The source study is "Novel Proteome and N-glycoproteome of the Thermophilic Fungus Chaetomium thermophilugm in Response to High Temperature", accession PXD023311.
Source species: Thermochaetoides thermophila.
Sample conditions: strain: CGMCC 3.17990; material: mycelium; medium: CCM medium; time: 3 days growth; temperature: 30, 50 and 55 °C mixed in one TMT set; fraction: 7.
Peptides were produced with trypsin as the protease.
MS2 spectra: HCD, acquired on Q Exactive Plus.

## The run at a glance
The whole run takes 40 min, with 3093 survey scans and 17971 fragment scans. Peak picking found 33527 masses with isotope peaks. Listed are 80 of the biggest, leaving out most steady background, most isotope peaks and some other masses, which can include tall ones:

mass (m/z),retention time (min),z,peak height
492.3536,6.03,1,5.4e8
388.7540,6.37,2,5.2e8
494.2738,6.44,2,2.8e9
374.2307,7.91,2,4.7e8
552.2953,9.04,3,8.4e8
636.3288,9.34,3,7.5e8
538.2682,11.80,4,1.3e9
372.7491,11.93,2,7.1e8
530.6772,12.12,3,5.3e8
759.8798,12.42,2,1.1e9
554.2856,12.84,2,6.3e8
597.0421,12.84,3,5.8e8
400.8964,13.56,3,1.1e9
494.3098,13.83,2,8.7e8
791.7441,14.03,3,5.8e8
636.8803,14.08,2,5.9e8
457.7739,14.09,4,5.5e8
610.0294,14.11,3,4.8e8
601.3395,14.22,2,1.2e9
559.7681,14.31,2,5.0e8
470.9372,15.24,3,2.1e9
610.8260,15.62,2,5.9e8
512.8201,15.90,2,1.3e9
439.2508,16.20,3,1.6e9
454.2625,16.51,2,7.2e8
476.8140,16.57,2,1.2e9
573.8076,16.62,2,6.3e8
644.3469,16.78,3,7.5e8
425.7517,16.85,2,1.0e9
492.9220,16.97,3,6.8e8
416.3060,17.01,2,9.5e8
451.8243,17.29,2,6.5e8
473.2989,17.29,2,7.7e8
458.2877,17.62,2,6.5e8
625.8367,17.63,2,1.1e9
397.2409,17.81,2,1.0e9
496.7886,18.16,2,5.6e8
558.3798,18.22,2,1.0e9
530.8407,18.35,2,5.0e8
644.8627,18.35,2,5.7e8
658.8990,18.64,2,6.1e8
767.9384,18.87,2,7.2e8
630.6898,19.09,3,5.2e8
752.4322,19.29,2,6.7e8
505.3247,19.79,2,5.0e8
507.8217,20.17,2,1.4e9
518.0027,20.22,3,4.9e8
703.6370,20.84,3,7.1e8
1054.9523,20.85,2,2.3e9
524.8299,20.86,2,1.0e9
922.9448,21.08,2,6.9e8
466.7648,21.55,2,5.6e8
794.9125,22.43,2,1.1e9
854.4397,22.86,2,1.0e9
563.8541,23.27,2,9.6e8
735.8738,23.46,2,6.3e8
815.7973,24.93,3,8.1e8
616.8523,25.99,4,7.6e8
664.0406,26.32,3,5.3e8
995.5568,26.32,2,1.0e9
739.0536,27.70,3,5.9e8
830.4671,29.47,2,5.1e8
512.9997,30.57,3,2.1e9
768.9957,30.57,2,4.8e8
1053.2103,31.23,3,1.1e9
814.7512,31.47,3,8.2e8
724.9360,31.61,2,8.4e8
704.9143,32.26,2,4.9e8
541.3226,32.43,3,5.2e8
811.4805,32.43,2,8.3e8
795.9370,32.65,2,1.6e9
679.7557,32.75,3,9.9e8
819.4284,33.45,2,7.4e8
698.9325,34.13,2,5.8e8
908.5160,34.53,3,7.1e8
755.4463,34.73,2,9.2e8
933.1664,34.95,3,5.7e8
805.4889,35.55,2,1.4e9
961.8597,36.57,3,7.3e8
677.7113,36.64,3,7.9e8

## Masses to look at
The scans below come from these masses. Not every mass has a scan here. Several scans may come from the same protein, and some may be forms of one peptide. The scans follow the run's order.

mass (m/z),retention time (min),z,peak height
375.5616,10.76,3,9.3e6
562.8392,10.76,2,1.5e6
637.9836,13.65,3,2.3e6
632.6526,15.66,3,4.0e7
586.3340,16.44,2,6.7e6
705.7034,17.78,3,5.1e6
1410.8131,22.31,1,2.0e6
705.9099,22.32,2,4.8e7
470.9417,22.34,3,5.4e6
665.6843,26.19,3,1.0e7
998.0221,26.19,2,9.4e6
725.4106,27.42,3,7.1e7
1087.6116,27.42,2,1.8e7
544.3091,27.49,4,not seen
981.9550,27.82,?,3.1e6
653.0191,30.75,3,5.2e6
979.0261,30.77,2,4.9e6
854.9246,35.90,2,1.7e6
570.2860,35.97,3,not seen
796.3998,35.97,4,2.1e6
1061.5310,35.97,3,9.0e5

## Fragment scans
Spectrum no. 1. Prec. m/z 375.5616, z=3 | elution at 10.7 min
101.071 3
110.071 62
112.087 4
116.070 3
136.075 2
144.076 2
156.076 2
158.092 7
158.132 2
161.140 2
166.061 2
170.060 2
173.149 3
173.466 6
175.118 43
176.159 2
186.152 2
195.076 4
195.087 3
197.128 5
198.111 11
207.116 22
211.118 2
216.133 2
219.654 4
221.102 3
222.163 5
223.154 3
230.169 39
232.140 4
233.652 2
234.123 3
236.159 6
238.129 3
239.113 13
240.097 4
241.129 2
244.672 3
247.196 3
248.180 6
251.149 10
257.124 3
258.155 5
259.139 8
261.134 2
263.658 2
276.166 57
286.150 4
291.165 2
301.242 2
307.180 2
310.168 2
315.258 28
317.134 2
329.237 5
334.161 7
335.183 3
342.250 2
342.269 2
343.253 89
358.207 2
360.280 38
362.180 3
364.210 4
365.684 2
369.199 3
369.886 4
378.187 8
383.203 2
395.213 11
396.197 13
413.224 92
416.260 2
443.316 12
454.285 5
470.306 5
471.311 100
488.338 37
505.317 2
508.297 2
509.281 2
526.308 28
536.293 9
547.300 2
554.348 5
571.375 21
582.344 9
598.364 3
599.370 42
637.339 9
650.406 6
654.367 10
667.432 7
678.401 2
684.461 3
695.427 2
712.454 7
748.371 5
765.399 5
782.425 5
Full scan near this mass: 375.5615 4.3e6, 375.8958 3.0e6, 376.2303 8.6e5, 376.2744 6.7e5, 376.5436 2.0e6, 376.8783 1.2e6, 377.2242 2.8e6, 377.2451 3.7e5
Sequence: (tmt)-LQQLHTR (confidence 99%)
Protein: 5-aminolevulinate synthase, mitochondrial (CTHT_0024010, G0S542, Chaetomium thermophilum)
Marked peaks:
immonium Q: 101.07
immonium H: 110.07
immonium R-NH3: 112.09
y1-NH3: 158.09
y1: 175.12
y3-H2O^2: 198.11
y3^2: 207.12
int HT-CO: 211.12
int HT-H2O: 221.10
int LH-CO: 223.15
whole tag: 230.17
int HT: 239.11
int LH: 251.15
int QQ: 257.12
y2-H2O: 258.16
y2-NH3: 259.14
y4^2: 263.66
y2: 276.17
a1: 315.26
b1: 343.25
precursor-NH3^3: 369.89
y6-NH3^2: 383.20
y3-H2O: 395.21
y3-NH3: 396.20
y3: 413.22
a2: 443.32
b2-NH3: 454.29
b2: 471.31
y4-H2O: 508.30
y4-NH3: 509.28
y4: 526.31
a3: 571.38
b3-NH3: 582.34
b3: 599.37
y5-NH3: 637.34
y5: 654.37
a4: 684.46
b4-NH3: 695.43
b4: 712.45
y6-NH3: 765.40
y6: 782.43

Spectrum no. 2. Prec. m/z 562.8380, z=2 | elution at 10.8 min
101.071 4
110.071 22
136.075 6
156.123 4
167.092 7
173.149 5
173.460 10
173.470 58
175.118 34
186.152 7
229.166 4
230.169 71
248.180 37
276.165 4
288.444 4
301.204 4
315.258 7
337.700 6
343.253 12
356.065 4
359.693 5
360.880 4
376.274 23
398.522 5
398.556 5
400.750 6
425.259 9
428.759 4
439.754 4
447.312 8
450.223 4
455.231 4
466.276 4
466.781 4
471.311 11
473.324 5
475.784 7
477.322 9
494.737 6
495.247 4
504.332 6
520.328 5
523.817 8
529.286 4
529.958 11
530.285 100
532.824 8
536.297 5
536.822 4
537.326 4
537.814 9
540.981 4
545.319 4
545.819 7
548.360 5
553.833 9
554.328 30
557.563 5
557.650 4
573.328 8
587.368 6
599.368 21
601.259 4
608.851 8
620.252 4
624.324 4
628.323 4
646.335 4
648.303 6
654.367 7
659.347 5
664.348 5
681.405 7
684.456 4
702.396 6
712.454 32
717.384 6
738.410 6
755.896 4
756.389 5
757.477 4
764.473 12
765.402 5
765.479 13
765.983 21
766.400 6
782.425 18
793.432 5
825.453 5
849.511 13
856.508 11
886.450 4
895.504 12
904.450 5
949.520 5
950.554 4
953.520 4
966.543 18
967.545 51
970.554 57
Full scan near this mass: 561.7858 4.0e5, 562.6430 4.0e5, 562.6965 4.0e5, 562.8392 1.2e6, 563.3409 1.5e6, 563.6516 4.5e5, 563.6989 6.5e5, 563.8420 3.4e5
Same neutral mass as scan 1, in a different charge state and at about the same time. Shared peaks include that scan's b1, b2, b3, b4, y1, y2, y5 and y6.
Sequence: (tmt)-LQQLHTR (confidence 99%)
Protein: 5-aminolevulinate synthase, mitochondrial (CTHT_0024010, G0S542, Chaetomium thermophilum)
Marked peaks:
immonium Q: 101.07
immonium H: 110.07
y1: 175.12
whole tag: 230.17
y2: 276.17
a1: 315.26
b1: 343.25
b5^2: 425.26
b6-H2O^2: 466.78
b2: 471.31
b6^2: 475.78
precursor-H2O^2: 553.83
precursor-NH3^2: 554.33
b3: 599.37
y5: 654.37
a4: 684.46
b4: 712.45
y6-NH3: 765.40
y6: 782.43
b5: 849.51
b6: 950.55

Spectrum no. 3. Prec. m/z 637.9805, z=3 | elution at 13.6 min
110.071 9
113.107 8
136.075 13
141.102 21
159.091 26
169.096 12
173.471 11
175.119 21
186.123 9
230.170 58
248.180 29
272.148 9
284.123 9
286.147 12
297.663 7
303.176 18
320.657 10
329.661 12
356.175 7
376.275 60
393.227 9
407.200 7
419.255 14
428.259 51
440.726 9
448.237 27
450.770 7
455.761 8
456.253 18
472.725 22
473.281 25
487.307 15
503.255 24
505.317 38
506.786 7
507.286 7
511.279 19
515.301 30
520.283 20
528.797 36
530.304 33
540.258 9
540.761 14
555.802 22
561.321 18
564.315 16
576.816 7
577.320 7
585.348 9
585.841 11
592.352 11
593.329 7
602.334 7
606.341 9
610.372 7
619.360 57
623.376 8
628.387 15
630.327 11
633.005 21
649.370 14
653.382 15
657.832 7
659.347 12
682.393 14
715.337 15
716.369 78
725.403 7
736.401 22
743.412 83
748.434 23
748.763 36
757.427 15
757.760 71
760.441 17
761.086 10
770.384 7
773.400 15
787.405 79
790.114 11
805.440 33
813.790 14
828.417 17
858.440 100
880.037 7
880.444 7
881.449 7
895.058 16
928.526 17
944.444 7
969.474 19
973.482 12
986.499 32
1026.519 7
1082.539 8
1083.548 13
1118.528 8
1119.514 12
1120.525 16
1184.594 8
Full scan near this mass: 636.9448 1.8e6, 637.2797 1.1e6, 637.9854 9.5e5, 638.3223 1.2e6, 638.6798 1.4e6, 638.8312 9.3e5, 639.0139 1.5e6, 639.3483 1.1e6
Sequence: (tmt)-GM(ox)HSATGGYWNEK(tmt) (confidence 90%)
Protein: Putative dynein light chain protein (CTHT_0045940, G0S9H8, Chaetomium thermophilum)
Marked peaks:
immonium H: 110.07
immonium Y: 136.08
immonium W: 159.09
whole tag: 230.17
b3^2: 286.15
b4-H2O^2: 320.66
b4^2: 329.66
b5-H2O^2: 356.18
y1: 376.28
b8^2: 472.73
y2-H2O: 487.31
y2: 505.32
b3-CH4SO: 507.29
y3-NH3: 602.33
y3: 619.36
y4: 805.44
b8-CH4SO: 880.44
b8-CH4SO isotope: 881.45
b8: 944.44
y7: 1082.54

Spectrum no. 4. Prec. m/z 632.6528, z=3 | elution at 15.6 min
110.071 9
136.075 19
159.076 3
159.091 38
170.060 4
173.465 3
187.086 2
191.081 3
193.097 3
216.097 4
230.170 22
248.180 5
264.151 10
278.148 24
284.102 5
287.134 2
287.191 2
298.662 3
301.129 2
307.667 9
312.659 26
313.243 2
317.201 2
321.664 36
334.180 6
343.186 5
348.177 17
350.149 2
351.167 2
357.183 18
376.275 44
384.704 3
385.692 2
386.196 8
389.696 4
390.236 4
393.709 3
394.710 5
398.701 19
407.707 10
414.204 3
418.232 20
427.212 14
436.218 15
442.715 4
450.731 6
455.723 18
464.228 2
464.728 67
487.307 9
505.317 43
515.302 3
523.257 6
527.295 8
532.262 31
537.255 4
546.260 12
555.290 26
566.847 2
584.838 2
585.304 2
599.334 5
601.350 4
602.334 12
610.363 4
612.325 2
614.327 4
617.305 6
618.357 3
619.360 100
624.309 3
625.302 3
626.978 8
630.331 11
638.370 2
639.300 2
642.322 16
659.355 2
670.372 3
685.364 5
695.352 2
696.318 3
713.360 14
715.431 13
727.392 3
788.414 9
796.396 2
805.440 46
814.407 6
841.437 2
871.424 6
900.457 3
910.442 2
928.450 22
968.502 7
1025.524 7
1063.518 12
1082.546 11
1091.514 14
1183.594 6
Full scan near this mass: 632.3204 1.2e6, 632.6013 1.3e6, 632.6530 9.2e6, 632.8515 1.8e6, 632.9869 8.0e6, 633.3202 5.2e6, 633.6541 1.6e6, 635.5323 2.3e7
Compared with scan 3, this peptide measures about 15.98 Da lighter. Recurring here: scan 3's y1, y2, y3, y4 and y7. Shifted by that mass, divided by the ion's charge: that scan's b3^2 to 278.15, b4^2 to 321.66, b8 to 928.45, b8^2 to 464.73.
Sequence: (tmt)-GMHSATGGYWNEK(tmt) (confidence 99%)
Protein: Putative dynein light chain protein (CTHT_0045940, G0S9H8, Chaetomium thermophilum)
Marked peaks:
immonium H: 110.07
immonium Y: 136.08
int SA: 159.08
immonium W: 159.09
int TGG: 216.10
whole tag: 230.17
b3^2: 278.15
int ATGG: 287.13
b1: 287.19
int WN: 301.13
b4-H2O^2: 312.66
b4^2: 321.66
b5-H2O^2: 348.18
int YW: 350.15
b5^2: 357.18
y1: 376.28
a2: 390.24
y4-NH3^2: 394.71
b6-H2O^2: 398.70
b6^2: 407.71
b2: 418.23
b7-H2O^2: 427.21
b7^2: 436.22
b8-H2O^2: 455.72
b8^2: 464.73
y2-H2O: 487.31
y2: 505.32
a3: 527.30
b9-H2O^2: 537.26
b9^2: 546.26
b3: 555.29
y3-H2O: 601.35
y3-NH3: 602.33
a4: 614.33
y3: 619.36
b4-H2O: 624.31
precursor-NH3^3: 626.98
b10^2: 639.30
b4: 642.32
a5: 685.36
b5-H2O: 695.35
b11^2: 696.32
b5: 713.36
y4-NH3: 788.41
b6-H2O: 796.40
y4: 805.44
b6: 814.41
b7: 871.42
a8: 900.46
b8-H2O: 910.44
b8: 928.45
y5: 968.50
y6: 1025.52
a9: 1063.52
y7: 1082.55
b9: 1091.51
y8: 1183.59

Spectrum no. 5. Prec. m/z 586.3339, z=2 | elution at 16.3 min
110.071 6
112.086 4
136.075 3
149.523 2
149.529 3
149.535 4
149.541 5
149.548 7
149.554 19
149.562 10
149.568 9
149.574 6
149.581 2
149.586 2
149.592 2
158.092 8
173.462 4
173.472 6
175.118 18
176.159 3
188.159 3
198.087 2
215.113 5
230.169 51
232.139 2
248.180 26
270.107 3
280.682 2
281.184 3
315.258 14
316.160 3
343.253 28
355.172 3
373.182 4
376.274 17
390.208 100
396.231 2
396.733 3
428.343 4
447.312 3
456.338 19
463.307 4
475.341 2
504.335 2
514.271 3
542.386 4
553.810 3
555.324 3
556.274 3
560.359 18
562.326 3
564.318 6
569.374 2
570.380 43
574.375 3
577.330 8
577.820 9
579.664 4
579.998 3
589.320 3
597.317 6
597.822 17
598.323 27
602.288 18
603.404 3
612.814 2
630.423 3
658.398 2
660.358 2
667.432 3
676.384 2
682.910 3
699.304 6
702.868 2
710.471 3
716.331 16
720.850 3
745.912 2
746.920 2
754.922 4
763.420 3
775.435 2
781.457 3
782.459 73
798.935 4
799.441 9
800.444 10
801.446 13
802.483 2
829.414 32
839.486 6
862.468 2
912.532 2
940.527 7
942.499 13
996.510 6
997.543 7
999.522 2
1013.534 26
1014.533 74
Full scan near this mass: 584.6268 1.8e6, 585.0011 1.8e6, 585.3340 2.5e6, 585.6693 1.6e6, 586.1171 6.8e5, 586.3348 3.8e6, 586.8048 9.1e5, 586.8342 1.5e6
Sequence: (tmt)-LLNPDGTGR (confidence 99%)
Protein: Zinc finger domain-containing protein (CTHT_0029700, G0S8F5, Chaetomium thermophilum)
Marked peaks:
immonium R-NH3: 112.09
y1-NH3: 158.09
y1: 175.12
y2-NH3: 215.11
whole tag: 230.17
y2: 232.14
int PDG: 270.11
a1: 315.26
y3-NH3: 316.16
b1: 343.25
y4-NH3: 373.18
y4: 390.21
a2: 428.34
b2: 456.34
a3: 542.39
b3: 570.38
precursor-H2O^2: 577.33
precursor-NH3^2: 577.82
y6: 602.29
b4: 667.43
y7-NH3: 699.30
y7: 716.33
b5: 782.46
y8: 829.41
b6: 839.49
a7: 912.53
b7: 940.53
b8: 997.54

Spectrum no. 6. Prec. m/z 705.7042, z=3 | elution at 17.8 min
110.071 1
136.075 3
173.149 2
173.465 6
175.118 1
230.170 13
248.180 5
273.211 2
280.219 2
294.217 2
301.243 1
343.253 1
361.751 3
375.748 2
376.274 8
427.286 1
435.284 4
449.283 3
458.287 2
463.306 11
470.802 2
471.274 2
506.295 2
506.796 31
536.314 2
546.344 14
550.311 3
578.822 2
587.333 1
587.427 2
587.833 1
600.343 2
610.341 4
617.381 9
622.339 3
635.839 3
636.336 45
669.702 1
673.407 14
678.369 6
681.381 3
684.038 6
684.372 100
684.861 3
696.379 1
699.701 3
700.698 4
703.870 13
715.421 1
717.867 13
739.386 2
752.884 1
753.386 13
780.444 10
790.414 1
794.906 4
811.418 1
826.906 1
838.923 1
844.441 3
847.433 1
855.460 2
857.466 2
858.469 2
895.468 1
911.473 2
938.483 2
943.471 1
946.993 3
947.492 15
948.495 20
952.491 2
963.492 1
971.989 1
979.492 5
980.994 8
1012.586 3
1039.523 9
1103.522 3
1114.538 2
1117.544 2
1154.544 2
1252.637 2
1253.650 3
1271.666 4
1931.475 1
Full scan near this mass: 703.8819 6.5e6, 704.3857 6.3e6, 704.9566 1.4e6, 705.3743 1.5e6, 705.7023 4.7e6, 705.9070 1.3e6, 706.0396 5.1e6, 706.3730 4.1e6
Sequence: (tmt)-K(tmt)YFDSGDYAM(ox)SK(tmt) (confidence 99%)
Protein: mRNA stability protein (CTHT_0046210, G0S9K5, Chaetomium thermophilum)
Marked peaks:
immonium Y: 136.08
whole tag: 230.17
b1^2: 294.22
b2^2: 375.75
y1: 376.27
b3^2: 449.28
y2: 463.31
b4^2: 506.80
y3-CH4SO: 546.34
b5^2: 550.31
b6^2: 578.82
b1: 587.43
y3: 610.34
y4-CH4SO: 617.38
b7^2: 636.34
y4: 681.38
precursor-CH4SO^3: 684.37
precursor-H2O^3: 699.70
b8^2: 717.87
b9^2: 753.39
y5-CH4SO: 780.44
b10^2: 826.91
y5: 844.44
y6-CH4SO: 895.47
y7-CH4SO: 952.49
b4: 1012.59
y8-CH4SO: 1039.52
y8: 1103.52
y9-CH4SO: 1154.54
b7-H2O: 1253.65
b7: 1271.67

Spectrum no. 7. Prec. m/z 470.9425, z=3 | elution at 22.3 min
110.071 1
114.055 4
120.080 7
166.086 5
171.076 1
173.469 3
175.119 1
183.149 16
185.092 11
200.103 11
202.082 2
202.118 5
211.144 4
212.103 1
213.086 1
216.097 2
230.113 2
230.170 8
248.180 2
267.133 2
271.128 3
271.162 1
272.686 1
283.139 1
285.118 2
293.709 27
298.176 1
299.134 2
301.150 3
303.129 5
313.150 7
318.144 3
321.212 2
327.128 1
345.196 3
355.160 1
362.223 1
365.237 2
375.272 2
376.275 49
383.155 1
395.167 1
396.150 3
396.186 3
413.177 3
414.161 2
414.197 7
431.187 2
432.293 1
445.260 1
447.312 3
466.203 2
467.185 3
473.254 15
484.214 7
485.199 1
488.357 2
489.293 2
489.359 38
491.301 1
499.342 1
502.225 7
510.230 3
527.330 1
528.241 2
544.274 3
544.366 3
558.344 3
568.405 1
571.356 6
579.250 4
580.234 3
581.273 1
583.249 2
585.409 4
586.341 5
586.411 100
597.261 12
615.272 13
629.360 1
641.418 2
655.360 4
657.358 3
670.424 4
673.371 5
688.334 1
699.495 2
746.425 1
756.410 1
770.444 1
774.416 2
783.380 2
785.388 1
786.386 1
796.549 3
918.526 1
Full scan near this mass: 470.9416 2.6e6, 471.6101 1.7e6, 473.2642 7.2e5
Sequence: (ac)-AAQTNSPIPLK(tmt) (confidence 99%)
Protein: Putative dynein light chain protein (CTHT_0045940, G0S9H8, Chaetomium thermophilum)
Marked peaks:
b1: 114.06
int PI-CO: 183.15
b2: 185.09
int AQ: 200.10
int NS: 202.08
int QT-CO: 202.12
int PI: 211.14
int QT-H2O: 212.10
int TN: 216.10
int QT: 230.11
whole tag: 230.17
int AQT-H2O: 283.14
int TNS-H2O: 285.12
y3^2: 293.71
int SPI: 298.18
int NSP: 299.13
int AQT: 301.15
int TNS: 303.13
b3: 313.15
y1: 376.28
b4-H2O: 396.19
b4: 414.20
int QTNS: 431.19
y2: 489.36
b5-H2O: 510.23
b5: 528.24
y3-H2O: 568.41
y3: 586.41
b6-H2O: 597.26
b6: 615.27
y4: 699.50
y5: 796.55

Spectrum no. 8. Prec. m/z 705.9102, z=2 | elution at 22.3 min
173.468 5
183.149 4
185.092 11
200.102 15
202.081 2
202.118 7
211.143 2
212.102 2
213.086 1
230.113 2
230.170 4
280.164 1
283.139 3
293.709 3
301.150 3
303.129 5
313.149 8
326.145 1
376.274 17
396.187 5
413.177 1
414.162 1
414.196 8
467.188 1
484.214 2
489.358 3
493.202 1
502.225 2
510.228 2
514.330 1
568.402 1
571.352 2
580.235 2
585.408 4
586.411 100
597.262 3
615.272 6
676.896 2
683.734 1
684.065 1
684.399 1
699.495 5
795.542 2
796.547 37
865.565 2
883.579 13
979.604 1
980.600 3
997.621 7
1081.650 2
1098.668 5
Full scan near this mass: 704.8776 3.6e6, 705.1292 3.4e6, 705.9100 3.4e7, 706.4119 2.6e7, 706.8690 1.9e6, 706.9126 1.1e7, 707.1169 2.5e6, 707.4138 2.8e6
The same neutral mass as scan 7, in a different charge state and at about the same time. Shared peaks include scan 7's b3, b4, b6, y1, y2, y3, y4 and y5.
Sequence: (ac)-AAQTNSPIPLK(tmt) (confidence 99%)
Protein: Putative dynein light chain protein (CTHT_0045940, G0S9H8, Chaetomium thermophilum)
Marked peaks:
int PI-CO: 183.15
b2: 185.09
int AQ: 200.10
int NS: 202.08
int QT-CO: 202.12
int PI: 211.14
int QT-H2O: 212.10
int QT: 230.11
whole tag: 230.17
int AQT-H2O: 283.14
int AQT: 301.15
int TNS: 303.13
b3: 313.15
y1: 376.27
b4-H2O: 396.19
b4: 414.20
y2: 489.36
b5-H2O: 510.23
y3-H2O: 568.40
y3: 586.41
b6-H2O: 597.26
b6: 615.27
y4: 699.50
y5: 796.55
y6-H2O: 865.57
y6: 883.58
y7-H2O: 979.60
y7-NH3: 980.60
y7: 997.62
y8-NH3: 1081.65
y8: 1098.67

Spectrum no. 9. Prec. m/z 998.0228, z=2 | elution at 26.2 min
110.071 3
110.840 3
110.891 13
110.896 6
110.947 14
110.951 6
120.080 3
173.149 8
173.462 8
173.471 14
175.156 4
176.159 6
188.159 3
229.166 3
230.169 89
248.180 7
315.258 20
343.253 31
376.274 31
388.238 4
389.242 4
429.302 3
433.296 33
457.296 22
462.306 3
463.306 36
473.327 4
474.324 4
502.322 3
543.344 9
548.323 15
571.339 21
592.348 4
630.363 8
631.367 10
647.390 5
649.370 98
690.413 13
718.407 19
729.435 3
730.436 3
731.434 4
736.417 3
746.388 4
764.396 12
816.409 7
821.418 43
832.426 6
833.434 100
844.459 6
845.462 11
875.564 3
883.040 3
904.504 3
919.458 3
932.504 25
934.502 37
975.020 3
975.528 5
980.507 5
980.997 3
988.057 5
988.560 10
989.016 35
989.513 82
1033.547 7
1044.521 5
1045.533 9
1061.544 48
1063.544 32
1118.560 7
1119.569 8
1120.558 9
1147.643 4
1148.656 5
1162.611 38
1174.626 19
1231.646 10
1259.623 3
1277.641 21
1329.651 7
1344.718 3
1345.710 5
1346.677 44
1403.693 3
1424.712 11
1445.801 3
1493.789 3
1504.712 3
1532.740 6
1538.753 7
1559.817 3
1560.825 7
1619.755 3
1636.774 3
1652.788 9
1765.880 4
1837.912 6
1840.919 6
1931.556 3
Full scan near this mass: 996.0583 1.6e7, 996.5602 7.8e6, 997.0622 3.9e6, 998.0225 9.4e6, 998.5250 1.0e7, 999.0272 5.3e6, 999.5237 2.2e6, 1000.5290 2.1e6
Sequence: (tmt)-LNNFDVELGDGESK(tmt) (confidence 99%)
Protein: asparagine--tRNA ligase (CTHT_0069950, G0SHG6, Chaetomium thermophilum)
Marked peaks:
immonium F: 120.08
whole tag: 230.17
a1: 315.26
b1: 343.25
y1: 376.27
a2: 429.30
b2: 457.30
y2: 463.31
a3: 543.34
b3: 571.34
y3: 592.35
y4: 649.37
a4: 690.41
b4: 718.41
y5-H2O: 746.39
y5: 764.40
b5-NH3: 816.41
y6: 821.42
b5: 833.43
a6: 904.50
b6: 932.50
y7: 934.50
precursor-H2O^2: 989.02
precursor-NH3^2: 989.51
a7: 1033.55
b7-NH3: 1044.52
y8-H2O: 1045.53
b7: 1061.54
y8: 1063.54
y9: 1162.61
b8: 1174.63
b9: 1231.65
y10-H2O: 1259.62
y10: 1277.64
b10-NH3: 1329.65
b10: 1346.68
b11: 1403.69
y11: 1424.71
b12: 1532.74
y12: 1538.75
y13: 1652.79

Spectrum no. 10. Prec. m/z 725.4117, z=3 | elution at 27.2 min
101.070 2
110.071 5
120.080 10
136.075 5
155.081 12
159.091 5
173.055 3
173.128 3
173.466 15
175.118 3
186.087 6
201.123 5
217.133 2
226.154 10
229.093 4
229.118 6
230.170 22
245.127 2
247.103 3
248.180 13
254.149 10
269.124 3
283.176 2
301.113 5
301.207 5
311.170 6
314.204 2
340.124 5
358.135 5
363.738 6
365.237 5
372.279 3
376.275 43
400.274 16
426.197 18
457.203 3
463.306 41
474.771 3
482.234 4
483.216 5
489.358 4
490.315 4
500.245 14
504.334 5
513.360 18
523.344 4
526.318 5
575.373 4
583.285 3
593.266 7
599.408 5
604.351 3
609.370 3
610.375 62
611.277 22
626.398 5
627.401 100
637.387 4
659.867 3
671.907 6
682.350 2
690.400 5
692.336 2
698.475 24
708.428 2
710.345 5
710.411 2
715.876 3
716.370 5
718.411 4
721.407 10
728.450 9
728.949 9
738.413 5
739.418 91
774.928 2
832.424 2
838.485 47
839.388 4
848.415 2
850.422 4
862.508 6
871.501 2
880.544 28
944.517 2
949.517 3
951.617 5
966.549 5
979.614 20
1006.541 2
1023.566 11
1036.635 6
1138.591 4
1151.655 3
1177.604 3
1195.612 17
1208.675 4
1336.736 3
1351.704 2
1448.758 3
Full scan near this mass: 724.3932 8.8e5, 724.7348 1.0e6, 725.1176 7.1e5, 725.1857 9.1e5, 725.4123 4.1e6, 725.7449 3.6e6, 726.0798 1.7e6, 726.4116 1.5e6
Sequence: (tmt)-AVINVPGVGDGQVEFSK(tmt) (confidence 99%)
Protein: glycine--tRNA ligase (CTHT_0023340, G0S4S3, Chaetomium thermophilum)
Marked peaks:
immonium Q: 101.07
immonium F: 120.08
int PG: 155.08
int GD: 173.06
int GQ: 186.09
int VE-CO: 201.12
int VE: 229.12
whole tag: 230.17
int VPG: 254.15
int DGQ: 301.11
b1: 301.21
int NVP: 311.17
int GDGQ: 358.14
a2: 372.28
y1: 376.28
b2: 400.27
int PGVGD: 426.20
y2: 463.31
y6-H2O^2: 474.77
int PGVGDG: 483.22
b3: 513.36
a4: 599.41
y3: 610.38
b4: 627.40
y12-H2O^2: 715.88
y12-NH3^2: 716.37
y4-H2O: 721.41
y4: 739.42
y5: 838.49
b7: 880.54
y6-NH3: 949.52
a8: 951.62
y6: 966.55
b8: 979.61
y7-NH3: 1006.54
y7: 1023.57
b9: 1036.64
y8: 1138.59
b10: 1151.66
y9-H2O: 1177.60
y9: 1195.61
b11: 1208.68
b12: 1336.74
y11: 1351.70
y12: 1448.76

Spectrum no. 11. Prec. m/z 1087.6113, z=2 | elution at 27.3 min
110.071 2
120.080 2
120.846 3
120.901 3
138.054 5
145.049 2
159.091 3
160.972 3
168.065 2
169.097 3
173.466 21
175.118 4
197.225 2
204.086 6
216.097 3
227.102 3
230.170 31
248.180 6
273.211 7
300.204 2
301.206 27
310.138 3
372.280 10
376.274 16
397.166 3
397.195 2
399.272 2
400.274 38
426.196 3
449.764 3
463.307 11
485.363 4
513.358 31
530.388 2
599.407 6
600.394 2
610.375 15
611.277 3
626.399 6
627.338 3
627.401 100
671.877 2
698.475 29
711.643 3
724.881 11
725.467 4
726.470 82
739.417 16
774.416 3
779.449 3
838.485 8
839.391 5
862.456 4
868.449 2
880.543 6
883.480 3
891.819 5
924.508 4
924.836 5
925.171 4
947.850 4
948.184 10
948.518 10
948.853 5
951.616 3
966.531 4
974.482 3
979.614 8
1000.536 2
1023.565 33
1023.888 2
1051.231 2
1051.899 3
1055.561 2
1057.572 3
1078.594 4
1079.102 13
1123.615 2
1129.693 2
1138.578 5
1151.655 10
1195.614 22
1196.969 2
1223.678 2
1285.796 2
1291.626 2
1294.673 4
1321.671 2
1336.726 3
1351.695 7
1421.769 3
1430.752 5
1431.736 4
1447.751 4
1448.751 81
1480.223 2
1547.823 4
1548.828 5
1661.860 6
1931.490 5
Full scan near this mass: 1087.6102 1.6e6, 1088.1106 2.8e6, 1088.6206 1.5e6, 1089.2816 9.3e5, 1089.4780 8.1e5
Same neutral mass as scan 10, in a different charge state and at about the same time. Shared peaks include scan 10's y2, y3, y4, y5, y7, y9, y11 and y12.
Sequence: (tmt)-AVINVPGVGDGQVEFSK(tmt) (confidence 99%)
Protein: glycine--tRNA ligase (CTHT_0023340, G0S4S3, Chaetomium thermophilum)
Marked peaks:
immonium F: 120.08
whole tag: 230.17
a1: 273.21
b1: 301.21
a2: 372.28
y1: 376.27
b2: 400.27
int PGVGD: 426.20
y2: 463.31
a3: 485.36
b3: 513.36
a4: 599.41
y3: 610.38
b4: 627.40
a5: 698.48
y12^2: 724.88
b5: 726.47
y4: 739.42
y13^2: 774.42
y5: 838.49
b7: 880.54
a8: 951.62
b8: 979.61
y7: 1023.57
precursor-NH3^2: 1079.10
b10: 1151.66
y9: 1195.61
y10: 1294.67
b12: 1336.73
y11: 1351.70
y12-H2O: 1430.75
y12-NH3: 1431.74
y12: 1448.75
y13: 1547.82
y13 isotope: 1548.83
y14: 1661.86

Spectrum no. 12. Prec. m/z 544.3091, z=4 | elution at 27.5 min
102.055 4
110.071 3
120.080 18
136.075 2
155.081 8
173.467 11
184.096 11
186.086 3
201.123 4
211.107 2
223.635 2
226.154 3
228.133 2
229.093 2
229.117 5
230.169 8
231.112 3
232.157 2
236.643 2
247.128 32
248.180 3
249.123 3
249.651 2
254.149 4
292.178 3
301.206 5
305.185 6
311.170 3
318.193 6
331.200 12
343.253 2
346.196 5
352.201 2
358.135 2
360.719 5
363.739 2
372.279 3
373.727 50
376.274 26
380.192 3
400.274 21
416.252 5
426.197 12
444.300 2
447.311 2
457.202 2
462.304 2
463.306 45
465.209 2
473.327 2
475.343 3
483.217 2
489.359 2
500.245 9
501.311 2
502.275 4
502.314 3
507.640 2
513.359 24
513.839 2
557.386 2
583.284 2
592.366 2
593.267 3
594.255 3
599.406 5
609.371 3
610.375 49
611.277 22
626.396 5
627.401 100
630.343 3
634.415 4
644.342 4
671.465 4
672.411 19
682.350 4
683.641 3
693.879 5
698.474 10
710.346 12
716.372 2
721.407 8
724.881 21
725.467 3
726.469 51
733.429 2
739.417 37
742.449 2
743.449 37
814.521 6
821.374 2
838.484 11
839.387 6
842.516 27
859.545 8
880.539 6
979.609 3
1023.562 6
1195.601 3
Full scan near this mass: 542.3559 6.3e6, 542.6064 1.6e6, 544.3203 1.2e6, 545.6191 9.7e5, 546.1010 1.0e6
The same neutral mass as scan 11, at another charge and at about the same time. Recurring here: scan 11's y1, y2, y3, y4, y5, y7, y9 and y12^2.
Sequence: (tmt)-AVINVPGVGDGQVEFSK(tmt) (confidence 99%)
Protein: glycine--tRNA ligase (CTHT_0023340, G0S4S3, Chaetomium thermophilum)
Marked peaks:
immonium E: 102.06
immonium F: 120.08
int PG: 155.08
int GQ: 186.09
int VE-CO: 201.12
int VE-H2O: 211.11
int IN: 228.13
int VE: 229.12
whole tag: 230.17
y2^2: 232.16
int VPG: 254.15
b1: 301.21
int NVP: 311.17
int GDGQ: 358.14
a2: 372.28
y1: 376.27
b2: 400.27
int PGVGD: 426.20
y2: 463.31
int PGVGDG: 483.22
b3: 513.36
y3-H2O: 592.37
a4: 599.41
y3: 610.38
b4: 627.40
a5: 698.47
y12-NH3^2: 716.37
y4-H2O: 721.41
y12^2: 724.88
b5: 726.47
y4: 739.42
y5: 838.48
b7: 880.54
b8: 979.61
y7: 1023.56
y9: 1195.60

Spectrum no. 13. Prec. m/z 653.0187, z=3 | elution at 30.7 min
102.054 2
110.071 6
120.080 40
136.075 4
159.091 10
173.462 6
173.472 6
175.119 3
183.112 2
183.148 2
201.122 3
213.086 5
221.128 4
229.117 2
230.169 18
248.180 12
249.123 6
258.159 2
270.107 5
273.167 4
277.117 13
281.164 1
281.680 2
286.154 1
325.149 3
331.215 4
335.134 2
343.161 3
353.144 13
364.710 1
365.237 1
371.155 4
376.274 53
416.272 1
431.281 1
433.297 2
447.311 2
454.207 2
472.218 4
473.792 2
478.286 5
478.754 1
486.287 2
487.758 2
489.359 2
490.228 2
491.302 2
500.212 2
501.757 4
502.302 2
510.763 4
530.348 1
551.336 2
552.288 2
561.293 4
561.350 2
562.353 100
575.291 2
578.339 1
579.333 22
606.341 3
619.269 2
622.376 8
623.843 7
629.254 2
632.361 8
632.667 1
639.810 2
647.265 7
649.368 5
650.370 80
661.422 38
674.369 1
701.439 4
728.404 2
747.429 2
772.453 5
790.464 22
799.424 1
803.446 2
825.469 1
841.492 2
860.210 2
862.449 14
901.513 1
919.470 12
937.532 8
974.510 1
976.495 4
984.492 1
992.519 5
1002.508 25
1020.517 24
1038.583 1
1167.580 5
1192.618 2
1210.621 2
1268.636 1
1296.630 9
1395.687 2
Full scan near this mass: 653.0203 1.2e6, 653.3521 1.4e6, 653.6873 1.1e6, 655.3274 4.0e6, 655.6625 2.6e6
Sequence: (tmt)-TFTAPN(deam)GTFEVWK(tmt) (confidence 99%)
Protein: Histone acetyltransferase type B catalytic subunit (CTHT_0069790, G0SHF0, Chaetomium thermophilum)
Marked peaks:
immonium E: 102.05
immonium F: 120.08
immonium W: 159.09
int EV-CO: 201.12
int PN(deam): 213.09
int FT-CO: 221.13
int EV: 229.12
whole tag: 230.17
int FT: 249.12
int VW-CO: 258.16
int PN(deam)G: 270.11
y2-NH3^2: 273.17
int FE: 277.12
y2^2: 281.68
int VW: 286.15
b1: 331.22
int PN(deam)GT: 371.16
y1: 376.27
b2: 478.29
a3: 551.34
y2: 562.35
b3: 579.33
a4: 622.38
b4-H2O: 632.36
int PN(deam)GTFE: 647.27
b4: 650.37
y3: 661.42
b5: 747.43
y4-H2O: 772.45
y4: 790.46
b6: 862.45
b7: 919.47
y5: 937.53
a8: 992.52
b8-H2O: 1002.51
b8: 1020.52
y6: 1038.58
b9: 1167.58
y8-H2O: 1192.62
y8: 1210.62
a10: 1268.64
b10: 1296.63
b11: 1395.69

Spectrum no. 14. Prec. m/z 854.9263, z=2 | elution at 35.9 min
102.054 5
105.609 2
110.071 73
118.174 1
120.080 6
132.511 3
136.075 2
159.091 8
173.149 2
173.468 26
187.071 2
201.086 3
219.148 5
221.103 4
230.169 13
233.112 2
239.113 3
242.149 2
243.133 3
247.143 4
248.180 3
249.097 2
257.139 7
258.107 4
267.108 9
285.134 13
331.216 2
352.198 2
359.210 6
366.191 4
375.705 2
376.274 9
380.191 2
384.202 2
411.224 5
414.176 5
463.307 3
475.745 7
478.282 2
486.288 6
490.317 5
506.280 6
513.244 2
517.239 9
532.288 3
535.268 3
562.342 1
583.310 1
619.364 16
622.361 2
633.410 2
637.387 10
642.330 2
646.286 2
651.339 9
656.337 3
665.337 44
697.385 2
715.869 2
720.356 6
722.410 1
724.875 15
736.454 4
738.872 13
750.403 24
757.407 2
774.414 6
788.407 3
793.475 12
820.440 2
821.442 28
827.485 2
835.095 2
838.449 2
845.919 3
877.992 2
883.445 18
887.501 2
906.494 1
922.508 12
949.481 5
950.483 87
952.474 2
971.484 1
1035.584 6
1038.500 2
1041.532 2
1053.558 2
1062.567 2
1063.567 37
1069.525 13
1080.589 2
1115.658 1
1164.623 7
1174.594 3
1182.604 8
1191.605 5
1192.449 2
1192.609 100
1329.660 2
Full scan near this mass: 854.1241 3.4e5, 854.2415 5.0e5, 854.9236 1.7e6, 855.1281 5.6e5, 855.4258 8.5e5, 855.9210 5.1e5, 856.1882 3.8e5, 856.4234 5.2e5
Sequence: (tmt)-EFLMAEIEHFVD (confidence 99%)
Protein: glycine--tRNA ligase (CTHT_0023340, G0S4S3, Chaetomium thermophilum)
Marked peaks:
immonium E: 102.05
immonium H: 110.07
immonium F: 120.08
int AE: 201.09
int FV-CO: 219.15
whole tag: 230.17
y2: 233.11
int EH-CO: 239.11
int EI: 243.13
int FV: 247.14
int EH-H2O: 249.10
int HF-CO: 257.14
int EH: 267.11
int HF: 285.13
a1: 331.22
b1: 359.21
int IEH: 380.19
int HFV: 384.20
int EHF: 414.18
a2: 478.28
b2: 506.28
int EHFV: 513.24
y4: 517.24
b3: 619.36
y5: 646.29
b9-H2O^2: 656.34
b9^2: 665.34
a4: 722.41
b10^2: 738.87
b4: 750.40
b11^2: 788.41
b5: 821.44
precursor-H2O^2: 845.92
b6: 950.48
b7: 1063.57
b8-H2O: 1174.59
b8: 1192.61
b9: 1329.66

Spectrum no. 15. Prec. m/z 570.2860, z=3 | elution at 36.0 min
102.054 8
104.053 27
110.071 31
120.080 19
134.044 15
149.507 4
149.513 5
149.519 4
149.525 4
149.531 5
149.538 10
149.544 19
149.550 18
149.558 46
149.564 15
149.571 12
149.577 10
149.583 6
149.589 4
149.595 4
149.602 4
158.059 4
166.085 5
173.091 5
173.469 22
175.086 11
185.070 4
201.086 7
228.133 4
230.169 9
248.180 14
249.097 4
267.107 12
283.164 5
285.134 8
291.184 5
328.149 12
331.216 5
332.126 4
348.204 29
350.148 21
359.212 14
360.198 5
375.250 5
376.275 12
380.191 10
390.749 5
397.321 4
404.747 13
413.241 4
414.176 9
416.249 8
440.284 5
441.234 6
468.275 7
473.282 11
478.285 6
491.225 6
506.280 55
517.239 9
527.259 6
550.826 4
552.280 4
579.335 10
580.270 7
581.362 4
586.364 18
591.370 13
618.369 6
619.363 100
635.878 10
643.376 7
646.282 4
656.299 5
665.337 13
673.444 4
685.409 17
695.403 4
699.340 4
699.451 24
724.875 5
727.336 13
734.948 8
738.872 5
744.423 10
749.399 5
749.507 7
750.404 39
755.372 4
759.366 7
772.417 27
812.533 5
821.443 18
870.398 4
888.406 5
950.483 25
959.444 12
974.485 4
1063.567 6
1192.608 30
The same neutral mass as scan 14, in a different charge state and at about the same time. Recurring here: that scan's b5, b6, b7, b8, b9^2, b10^2, y4 and y5.
Sequence: (tmt)-EFLMAEIEHFVD (confidence 99%)
Protein: glycine--tRNA ligase (CTHT_0023340, G0S4S3, Chaetomium thermophilum)
Marked peaks:
immonium E: 102.05
immonium M: 104.05
immonium H: 110.07
immonium F: 120.08
y1: 134.04
int AE-CO: 173.09
int AE: 201.09
whole tag: 230.17
int EH-H2O: 249.10
int EH: 267.11
int HF: 285.13
a1: 331.22
int MAE: 332.13
b1: 359.21
int IEH: 380.19
int EHF: 414.18
a2: 478.29
b2: 506.28
y4: 517.24
int IEHF: 527.26
a3: 591.37
b3: 619.36
y5: 646.28
b9^2: 665.34
b10^2: 738.87
b4: 750.40
y6: 759.37
b5: 821.44
y7-H2O: 870.40
y7: 888.41
b6: 950.48
y8: 959.44
b7: 1063.57
b8: 1192.61

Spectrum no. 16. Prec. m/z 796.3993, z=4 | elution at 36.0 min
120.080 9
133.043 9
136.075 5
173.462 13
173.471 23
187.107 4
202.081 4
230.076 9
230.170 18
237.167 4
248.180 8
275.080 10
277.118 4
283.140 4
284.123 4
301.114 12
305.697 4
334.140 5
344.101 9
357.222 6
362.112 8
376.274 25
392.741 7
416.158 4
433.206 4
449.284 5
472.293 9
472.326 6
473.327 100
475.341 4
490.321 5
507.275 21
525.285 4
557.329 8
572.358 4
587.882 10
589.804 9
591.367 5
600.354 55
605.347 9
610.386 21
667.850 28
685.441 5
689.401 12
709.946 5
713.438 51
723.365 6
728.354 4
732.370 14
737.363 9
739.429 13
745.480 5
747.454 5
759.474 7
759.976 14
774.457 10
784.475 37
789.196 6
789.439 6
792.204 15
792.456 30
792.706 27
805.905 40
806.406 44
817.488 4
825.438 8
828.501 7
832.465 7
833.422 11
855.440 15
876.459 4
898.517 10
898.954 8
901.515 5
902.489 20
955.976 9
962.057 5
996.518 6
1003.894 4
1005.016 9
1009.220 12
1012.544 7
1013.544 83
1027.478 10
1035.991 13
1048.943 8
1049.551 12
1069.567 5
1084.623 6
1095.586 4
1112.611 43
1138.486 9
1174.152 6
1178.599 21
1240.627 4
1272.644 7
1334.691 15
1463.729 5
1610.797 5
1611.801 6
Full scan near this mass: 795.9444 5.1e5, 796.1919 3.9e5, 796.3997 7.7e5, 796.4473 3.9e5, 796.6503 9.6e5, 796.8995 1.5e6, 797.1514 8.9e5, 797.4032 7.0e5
Sequence: (tmt)-LEQIANDVC(cam)NSVFEGVEFYEHPK(tmt) (confidence 99%)
Protein: Putative dynein light chain protein (CTHT_0045940, G0S9H8, Chaetomium thermophilum)
Marked peaks:
immonium F: 120.08
immonium C(cam): 133.04
immonium Y: 136.08
int SV: 187.11
int NS: 202.08
int ND: 230.08
whole tag: 230.17
y2^2: 237.17
int C(cam)N: 275.08
int FE: 277.12
int AND: 301.11
y3^2: 305.70
int FEG: 334.14
int C(cam)NS-H2O: 344.10
int C(cam)NS: 362.11
y1: 376.27
int VFEG: 433.21
b2: 472.29
y2: 473.33
y6^2: 525.29
a3: 572.36
y7^2: 589.80
b3: 600.35
y3: 610.39
y9^2: 667.85
a4: 685.44
b4: 713.44
y10-H2O^2: 723.37
y10^2: 732.37
y4: 739.43
b5: 784.48
y11^2: 805.91
y11^2 isotope: 806.41
y12^2: 855.44
b6: 898.52
y13^2: 898.95
y5: 902.49
y14^2: 955.98
b7-NH3: 996.52
b7: 1013.54
y15-NH3^2: 1027.48
y15^2: 1035.99
y6: 1049.55
a8: 1084.62
b8-NH3: 1095.59
b8: 1112.61
y7: 1178.60
b9: 1272.64
y9: 1334.69
y10: 1463.73
y11: 1610.80
y11 isotope: 1611.80

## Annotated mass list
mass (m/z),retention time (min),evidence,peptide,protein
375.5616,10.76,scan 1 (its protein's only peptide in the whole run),(tmt)-LQQLHTR,"5-aminolevulinate synthase, mitochondrial (G0S542) (rests on one peptide)"
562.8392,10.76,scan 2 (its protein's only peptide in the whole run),(tmt)-LQQLHTR,"5-aminolevulinate synthase, mitochondrial (G0S542) (rests on one peptide)"
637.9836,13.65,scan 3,(tmt)-GM(ox)HSATGGYWNEK(tmt),Putative dynein light chain protein (G0S9H8)
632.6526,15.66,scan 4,(tmt)-GMHSATGGYWNEK(tmt),Putative dynein light chain protein (G0S9H8)
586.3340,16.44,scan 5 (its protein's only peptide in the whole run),(tmt)-LLNPDGTGR,Zinc finger domain-containing protein (G0S8F5) (rests on one peptide)
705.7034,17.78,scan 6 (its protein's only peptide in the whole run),(tmt)-K(tmt)YFDSGDYAM(ox)SK(tmt),mRNA stability protein (G0S9K5) (rests on one peptide)
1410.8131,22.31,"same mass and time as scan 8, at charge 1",(ac)-AAQTNSPIPLK(tmt),Putative dynein light chain protein (G0S9H8)
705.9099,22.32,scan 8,(ac)-AAQTNSPIPLK(tmt),Putative dynein light chain protein (G0S9H8)
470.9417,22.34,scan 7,(ac)-AAQTNSPIPLK(tmt),Putative dynein light chain protein (G0S9H8)
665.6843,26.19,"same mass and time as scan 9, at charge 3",(tmt)-LNNFDVELGDGESK(tmt),asparagine--tRNA ligase (G0SHG6)
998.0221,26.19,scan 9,(tmt)-LNNFDVELGDGESK(tmt),asparagine--tRNA ligase (G0SHG6)
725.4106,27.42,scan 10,(tmt)-AVINVPGVGDGQVEFSK(tmt),glycine--tRNA ligase (G0S4S3)
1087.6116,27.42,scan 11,(tmt)-AVINVPGVGDGQVEFSK(tmt),glycine--tRNA ligase (G0S4S3)
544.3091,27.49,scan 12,(tmt)-AVINVPGVGDGQVEFSK(tmt),glycine--tRNA ligase (G0S4S3)
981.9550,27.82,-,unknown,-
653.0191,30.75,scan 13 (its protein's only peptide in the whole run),(tmt)-TFTAPN(deam)GTFEVWK(tmt),Histone acetyltransferase type B catalytic subunit (G0SHF0) (rests on one peptide)
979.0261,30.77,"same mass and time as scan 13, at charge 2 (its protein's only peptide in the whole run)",(tmt)-TFTAPN(deam)GTFEVWK(tmt),Histone acetyltransferase type B catalytic subunit (G0SHF0) (rests on one peptide)
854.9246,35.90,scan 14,(tmt)-EFLMAEIEHFVD,glycine--tRNA ligase (G0S4S3)
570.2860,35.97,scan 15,(tmt)-EFLMAEIEHFVD,glycine--tRNA ligase (G0S4S3)
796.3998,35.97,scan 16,(tmt)-LEQIANDVC(cam)NSVFEGVEFYEHPK(tmt),Putative dynein light chain protein (G0S9H8)
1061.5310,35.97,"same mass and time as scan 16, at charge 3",(tmt)-LEQIANDVC(cam)NSVFEGVEFYEHPK(tmt),Putative dynein light chain protein (G0S9H8)

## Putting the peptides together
- Scans 3, 4, 7, 8 and 16: 3 peptides of Putative dynein light chain protein (CTHT_0045940, G0S9H8, Chaetomium thermophilum). These scans cover residues 2-12, 14-36 and 108-120 of its 147 residues.
- Scans 10, 11, 12, 14 and 15: 2 peptides of glycine--tRNA ligase (CTHT_0023340, G0S4S3, Chaetomium thermophilum). These scans cover residues 267-278 and 464-480 of its 664 residues.